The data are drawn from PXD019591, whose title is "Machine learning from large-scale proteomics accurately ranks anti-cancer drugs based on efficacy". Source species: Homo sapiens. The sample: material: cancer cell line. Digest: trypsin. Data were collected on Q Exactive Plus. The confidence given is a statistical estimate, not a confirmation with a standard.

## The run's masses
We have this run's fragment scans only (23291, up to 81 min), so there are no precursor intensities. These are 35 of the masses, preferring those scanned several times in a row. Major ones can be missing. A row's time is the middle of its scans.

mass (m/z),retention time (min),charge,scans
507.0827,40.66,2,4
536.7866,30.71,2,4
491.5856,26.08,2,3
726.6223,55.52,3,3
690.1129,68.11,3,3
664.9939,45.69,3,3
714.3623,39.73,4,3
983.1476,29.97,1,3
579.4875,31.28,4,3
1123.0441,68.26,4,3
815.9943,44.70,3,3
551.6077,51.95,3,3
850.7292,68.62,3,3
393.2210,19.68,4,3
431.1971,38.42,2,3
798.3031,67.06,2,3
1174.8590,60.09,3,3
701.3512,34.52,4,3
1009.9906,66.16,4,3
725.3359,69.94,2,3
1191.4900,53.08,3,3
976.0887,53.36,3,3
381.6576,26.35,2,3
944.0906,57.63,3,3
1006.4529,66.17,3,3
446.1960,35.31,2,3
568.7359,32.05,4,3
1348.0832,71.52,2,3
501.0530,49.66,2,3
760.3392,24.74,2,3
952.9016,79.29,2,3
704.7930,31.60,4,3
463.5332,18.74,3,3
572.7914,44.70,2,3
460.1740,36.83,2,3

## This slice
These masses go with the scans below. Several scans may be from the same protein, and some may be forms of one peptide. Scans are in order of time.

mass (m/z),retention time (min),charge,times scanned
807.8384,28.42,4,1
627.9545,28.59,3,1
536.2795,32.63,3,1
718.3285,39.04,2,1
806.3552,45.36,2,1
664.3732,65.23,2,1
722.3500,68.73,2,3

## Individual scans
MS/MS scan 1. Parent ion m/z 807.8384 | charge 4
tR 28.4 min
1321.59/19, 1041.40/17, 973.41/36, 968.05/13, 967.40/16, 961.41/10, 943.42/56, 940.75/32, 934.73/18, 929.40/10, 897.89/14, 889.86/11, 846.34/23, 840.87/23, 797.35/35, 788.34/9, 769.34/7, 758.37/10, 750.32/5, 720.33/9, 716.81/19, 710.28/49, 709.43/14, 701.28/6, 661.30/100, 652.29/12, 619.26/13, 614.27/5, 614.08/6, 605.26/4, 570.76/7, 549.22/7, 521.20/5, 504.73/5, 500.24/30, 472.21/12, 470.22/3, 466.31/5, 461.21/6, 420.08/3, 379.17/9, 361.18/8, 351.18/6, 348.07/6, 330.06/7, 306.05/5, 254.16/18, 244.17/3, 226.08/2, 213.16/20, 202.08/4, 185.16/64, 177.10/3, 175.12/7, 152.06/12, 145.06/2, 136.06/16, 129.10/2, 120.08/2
Identified fragments: 175.12 = y1 +R | 361.18 = y3 +GE | 720.33 = y7 | 1041.40 = y10 +PGS(+79.97) | 521.20 = y10²⁺ | 710.28 = y14²⁺ | 846.34 = y17²⁺ +GSQ | 889.86 = y18²⁺ +S | 213.16 = b2 +LV | 466.31 = b4 +PR | 769.34 = b16²⁺ | 943.42 = y10-H3PO4 | 472.21 = y10-H3PO4²⁺ | 1321.59 = y14-H3PO4 | 661.30 = y14-H3PO4²⁺ | 701.28 = y14-H2O²⁺ | 797.35 = y17-H3PO4²⁺ | 840.87 = y18-H3PO4²⁺ | 897.89 = y19-H3PO4²⁺ | 716.81 = b15-H2O²⁺ | 185.16 = a2 | 145.06 = internal GS | 202.08 = internal SN | 254.16 = internal PR | 379.17 = internal PGSH
Proposed sequence: LVPRPGS(+79.97)GSSSGSSNSGSQPGSHPGS(+79.97)QSGSGER (confidence 20%); or LVPRPGSGS(+79.97)SSGSSNSGSQPGSHPGS(+79.97)QSGSGER (confidence 15%); or LVPRPGSGSS(+79.97)SGSSNSGSQPGSHPGS(+79.97)QSGSGER (confidence 15%); or LVPRPGSGSSS(+79.97)GSSNSGSQPGSHPGS(+79.97)QSGSGER (confidence 10%)
Protein: Mitogen-activated protein kinase kinase kinase kinase 4 (MAP4K4, O95819), if the peptide is right

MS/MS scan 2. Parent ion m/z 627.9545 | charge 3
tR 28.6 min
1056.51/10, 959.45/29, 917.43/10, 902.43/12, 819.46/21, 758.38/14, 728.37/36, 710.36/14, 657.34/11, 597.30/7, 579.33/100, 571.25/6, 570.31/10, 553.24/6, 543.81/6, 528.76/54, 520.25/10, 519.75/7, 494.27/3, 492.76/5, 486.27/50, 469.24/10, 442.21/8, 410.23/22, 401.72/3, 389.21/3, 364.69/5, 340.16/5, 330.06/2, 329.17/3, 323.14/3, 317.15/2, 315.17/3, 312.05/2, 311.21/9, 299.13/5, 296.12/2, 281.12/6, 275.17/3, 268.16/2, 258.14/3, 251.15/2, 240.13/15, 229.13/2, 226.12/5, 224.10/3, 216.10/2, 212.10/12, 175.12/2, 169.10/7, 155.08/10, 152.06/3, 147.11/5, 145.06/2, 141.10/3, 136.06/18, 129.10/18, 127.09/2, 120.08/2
Identified fragments: 147.11 = y1 +K | 275.17 = y2 +Q | 389.21 = y3 +N | 486.27 = y4 +P | 758.38 = y7 +GSQ | 902.43 = y9 +GS | 959.45 = y10 +G | 1056.51 = y11 +P | 528.76 = y11²⁺ | 129.10 = y1-H2O | 258.14 = y2-NH3 | 469.24 = y4-NH3 | 597.30 = y5-NH3 | 519.75 = y11-H2O²⁺ | 520.25 = y11-NH3²⁺ | 657.34 = b7-H3PO4 | 329.17 = b7-H3PO4²⁺ | 728.37 = b8-H3PO4 | 364.69 = b8-H3PO4²⁺ | 127.09 = internal PG-CO | 141.10 = internal AP-CO | 155.08 = internal PG | 169.10 = internal AP | 212.10 = internal PN | 216.10 = internal SQ | 226.12 = internal QP | 299.13 = internal PGGS | 340.16 = internal QPN | 120.08 = imm F
Proposed sequence: ASKFS(+79.97)PGAPGGSGSQPNQK (confidence 90%); or AS(+79.97)KFSPGAPGGSGSQPNQK (confidence 5%)
Protein: Zyxin (ZYX, Q15942)

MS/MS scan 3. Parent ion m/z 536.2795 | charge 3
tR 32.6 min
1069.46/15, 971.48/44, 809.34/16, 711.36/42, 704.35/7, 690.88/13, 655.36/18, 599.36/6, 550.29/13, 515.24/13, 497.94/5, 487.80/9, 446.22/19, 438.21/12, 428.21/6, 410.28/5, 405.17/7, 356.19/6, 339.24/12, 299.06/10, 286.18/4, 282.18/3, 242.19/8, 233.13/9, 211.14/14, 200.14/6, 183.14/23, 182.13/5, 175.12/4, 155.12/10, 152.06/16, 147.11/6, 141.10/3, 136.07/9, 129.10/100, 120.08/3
Identified fragments: 147.11 = y1 +K | 446.22 = y4 +PSD | 809.34 = y7 +PVS(+79.97) | 405.17 = y7²⁺ | 1069.46 = y9 +PY | 704.35 = y12²⁺ +PLK | 200.14 = b2 +KA | 410.28 = b4 +PL | 129.10 = y1-H2O | 428.21 = y4-H2O | 515.24 = y5-H3PO4 | 711.36 = y7-H3PO4 | 356.19 = y7-H3PO4²⁺ | 971.48 = y9-H3PO4 | 550.29 = y10-H3PO4²⁺ | 655.36 = y12-H3PO4²⁺ | 690.88 = y13-H3PO4²⁺ | 182.13 = b2-H2O | 211.14 = internal PL | 242.19 = internal LK | 282.18 = internal APL | 339.24 = internal PLK | 599.36 = internal PLKPY
Proposed sequence: KAPLKPYPVS(+79.97)PSDK (confidence 98%)
Protein: Isoleucine--tRNA ligase, cytoplasmic (IARS1, P41252)

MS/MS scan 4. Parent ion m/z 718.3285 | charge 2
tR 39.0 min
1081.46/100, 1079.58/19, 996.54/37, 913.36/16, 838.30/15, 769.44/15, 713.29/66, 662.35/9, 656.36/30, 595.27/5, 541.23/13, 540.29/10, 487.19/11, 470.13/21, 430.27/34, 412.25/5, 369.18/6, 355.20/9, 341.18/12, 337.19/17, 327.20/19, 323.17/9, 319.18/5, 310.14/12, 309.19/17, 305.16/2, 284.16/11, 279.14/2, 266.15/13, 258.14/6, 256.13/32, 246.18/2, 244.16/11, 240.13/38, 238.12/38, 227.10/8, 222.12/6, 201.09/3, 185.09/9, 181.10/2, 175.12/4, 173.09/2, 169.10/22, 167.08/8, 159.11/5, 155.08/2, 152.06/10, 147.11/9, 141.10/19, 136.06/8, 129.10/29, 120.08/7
Identified fragments: 147.11 = y1 +K | 244.16 = y2 +P | 487.19 = y3 +Y(+79.97) | 713.29 = y5 +PE | 913.36 = y7 +AE | 1081.46 = y9 +PA | 541.23 = y9²⁺ | 169.10 = b2 +AP | 256.13 = b3 +S | 355.20 = b4 +V | 129.10 = y1-H2O | 238.12 = b3-H2O | 337.19 = b4-H2O | 141.10 = a2 | 327.20 = a4 | 167.08 = internal PS-H2O | 173.09 = internal AE-CO | 185.09 = internal PS | 201.09 = internal AE | 227.10 = internal EP | 240.13 = internal PAA | 266.15 = internal PSV-H2O | 284.16 = internal PSV | 369.18 = internal PAAE | 470.13 = internal PEY(+79.97) | 595.27 = internal PAAEPE
Proposed sequence: APSVPAAEPEY(+79.97)PK (confidence 99%)
Protein: Adenylate kinase 2, mitochondrial (AK2, P54819)

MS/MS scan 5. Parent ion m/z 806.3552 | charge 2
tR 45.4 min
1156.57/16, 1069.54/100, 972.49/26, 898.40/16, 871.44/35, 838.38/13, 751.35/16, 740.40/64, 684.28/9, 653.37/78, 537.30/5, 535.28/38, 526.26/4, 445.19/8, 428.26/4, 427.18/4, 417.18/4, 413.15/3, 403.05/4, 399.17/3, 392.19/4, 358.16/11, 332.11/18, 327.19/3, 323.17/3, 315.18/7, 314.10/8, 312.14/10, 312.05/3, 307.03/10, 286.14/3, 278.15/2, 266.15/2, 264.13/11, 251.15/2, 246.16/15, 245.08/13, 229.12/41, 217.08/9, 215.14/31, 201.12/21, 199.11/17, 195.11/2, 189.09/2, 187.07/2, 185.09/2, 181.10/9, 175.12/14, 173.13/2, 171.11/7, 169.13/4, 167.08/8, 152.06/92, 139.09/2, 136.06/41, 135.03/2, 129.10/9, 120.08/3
Identified fragments: 175.12 = y1 +R | 246.16 = y2 +A | 413.15 = y3 +S(+79.97) | 751.35 = y6 +PQL | 838.38 = y7 +S | 229.12 = b2 +ID | 358.16 = b3 +E | 445.19 = b4 +S | 315.18 = y3-H3PO4 | 428.26 = y4-H3PO4 | 653.37 = y6-H3PO4 | 740.40 = y7-H3PO4 | 871.44 = y8-H3PO4 | 972.49 = y9-H3PO4 | 1069.54 = y10-H3PO4 | 535.28 = y10-H3PO4²⁺ | 1156.57 = y11-H3PO4 | 427.18 = b4-H2O | 201.12 = a2 | 167.08 = internal SP-H2O | 171.11 = internal PT-CO | 181.10 = internal PT-H2O | 185.09 = internal SP | 189.09 = internal ES-CO | 199.11 = internal PT | 217.08 = internal ES | 245.08 = internal DE | 286.14 = internal SPT | 314.10 = internal DES-H2O | 332.11 = internal DES | 417.18 = internal SPTM
Proposed sequence: IDESPTMSPQLS(+79.97)AR (confidence 99%)
Protein: Active breakpoint cluster region-related protein (ABR, Q12979)

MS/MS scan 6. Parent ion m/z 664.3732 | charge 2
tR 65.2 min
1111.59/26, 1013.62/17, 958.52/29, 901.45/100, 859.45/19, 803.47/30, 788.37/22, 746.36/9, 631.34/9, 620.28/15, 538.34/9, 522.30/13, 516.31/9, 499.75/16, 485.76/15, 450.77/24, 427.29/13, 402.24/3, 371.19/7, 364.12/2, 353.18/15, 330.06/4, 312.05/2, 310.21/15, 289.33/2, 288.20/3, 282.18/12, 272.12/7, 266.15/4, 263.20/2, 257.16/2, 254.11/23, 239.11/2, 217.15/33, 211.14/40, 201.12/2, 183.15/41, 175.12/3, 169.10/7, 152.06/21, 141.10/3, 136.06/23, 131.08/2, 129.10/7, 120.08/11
Identified fragments: 217.15 = y2 +VV | 427.29 = y4 +PI | 257.16 = b2 +KQ | 620.28 = b5 +S(+79.97)PV | 788.37 = b7 +PA | 901.45 = b8 +L | 499.75 = b9²⁺ +P | 1111.59 = b10 +I | 522.30 = b5-H3PO4 | 803.47 = b8-H3PO4 | 402.24 = b8-H3PO4²⁺ | 450.77 = b9-H3PO4²⁺ | 1013.62 = b10-H3PO4 | 141.10 = internal PA-CO | 169.10 = internal PA | 183.15 = internal LP-CO | 211.14 = internal LP | 282.18 = internal PAL | 310.21 = internal PIV | 364.12 = internal S(+79.97)PV
Proposed sequence: KQS(+79.97)PVPALPIVV (confidence 99%)
Protein: E3 ubiquitin-protein ligase HERC2 (HERC2, O95714)

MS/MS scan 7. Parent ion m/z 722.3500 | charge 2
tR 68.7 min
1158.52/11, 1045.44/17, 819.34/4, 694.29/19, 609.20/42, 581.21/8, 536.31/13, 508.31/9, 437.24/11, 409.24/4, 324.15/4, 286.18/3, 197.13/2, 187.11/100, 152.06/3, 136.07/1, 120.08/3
Identified fragments: 187.11 = y2 +PA | 286.18 = y3 +V | 609.20 = b4 | 819.34 = b6 +LP | 1045.44 = b8 +PE | 1158.52 = b9 +I | 581.21 = a4 | 197.13 = internal VP | 324.15 = internal PPE | 437.24 = internal LPPE | 536.31 = internal PPEIV
Proposed sequence: DY(+79.97)LHLPPEIVPA (confidence 85%)
Protein: Putative ribosomal protein eS10-like (RPS10P5, Q9NQ39) (or a close relative)

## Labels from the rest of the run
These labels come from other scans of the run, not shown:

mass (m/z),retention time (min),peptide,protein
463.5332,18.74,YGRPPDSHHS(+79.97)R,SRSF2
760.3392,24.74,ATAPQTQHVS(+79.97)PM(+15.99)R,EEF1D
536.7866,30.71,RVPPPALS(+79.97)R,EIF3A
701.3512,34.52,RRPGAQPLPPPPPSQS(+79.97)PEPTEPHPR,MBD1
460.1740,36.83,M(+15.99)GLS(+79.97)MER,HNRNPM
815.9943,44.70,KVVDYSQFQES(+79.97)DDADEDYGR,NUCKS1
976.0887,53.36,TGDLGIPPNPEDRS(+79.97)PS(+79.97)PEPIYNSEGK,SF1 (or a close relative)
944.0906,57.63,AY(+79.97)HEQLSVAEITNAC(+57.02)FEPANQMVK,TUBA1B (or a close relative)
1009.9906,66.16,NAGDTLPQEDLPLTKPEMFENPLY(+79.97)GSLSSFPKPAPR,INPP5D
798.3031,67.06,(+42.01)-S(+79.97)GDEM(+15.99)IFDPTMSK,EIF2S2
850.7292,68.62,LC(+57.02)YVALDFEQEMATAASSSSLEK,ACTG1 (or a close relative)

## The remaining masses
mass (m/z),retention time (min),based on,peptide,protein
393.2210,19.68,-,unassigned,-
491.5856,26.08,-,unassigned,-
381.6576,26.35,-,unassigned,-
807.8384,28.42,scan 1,LVPRPGS(+79.97)GSSSGSSNSGSQPGSHPGS(+79.97)QSGSGER (only a guess),"MAP4K4, if the peptide is right"
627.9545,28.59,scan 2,ASKFS(+79.97)PGAPGGSGSQPNQK (site uncertain),ZYX
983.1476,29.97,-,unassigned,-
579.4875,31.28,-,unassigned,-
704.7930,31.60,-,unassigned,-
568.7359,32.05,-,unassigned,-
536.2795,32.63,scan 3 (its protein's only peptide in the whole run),KAPLKPYPVS(+79.97)PSDK,IARS1 (rests on one peptide)
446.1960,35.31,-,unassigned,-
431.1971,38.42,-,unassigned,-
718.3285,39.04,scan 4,APSVPAAEPEY(+79.97)PK,AK2
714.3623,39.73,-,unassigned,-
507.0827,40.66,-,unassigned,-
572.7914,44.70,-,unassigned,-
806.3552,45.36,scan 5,IDESPTMSPQLS(+79.97)AR,ABR
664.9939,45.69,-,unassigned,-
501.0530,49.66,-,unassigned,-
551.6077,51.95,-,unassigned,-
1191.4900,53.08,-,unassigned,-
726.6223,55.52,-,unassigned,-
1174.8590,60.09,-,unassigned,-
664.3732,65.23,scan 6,KQS(+79.97)PVPALPIVV,HERC2
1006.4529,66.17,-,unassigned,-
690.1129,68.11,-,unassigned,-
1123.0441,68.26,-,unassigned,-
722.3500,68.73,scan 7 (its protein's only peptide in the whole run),DY(+79.97)LHLPPEIVPA,RPS10P5 (or a close relative) (rests on one peptide)
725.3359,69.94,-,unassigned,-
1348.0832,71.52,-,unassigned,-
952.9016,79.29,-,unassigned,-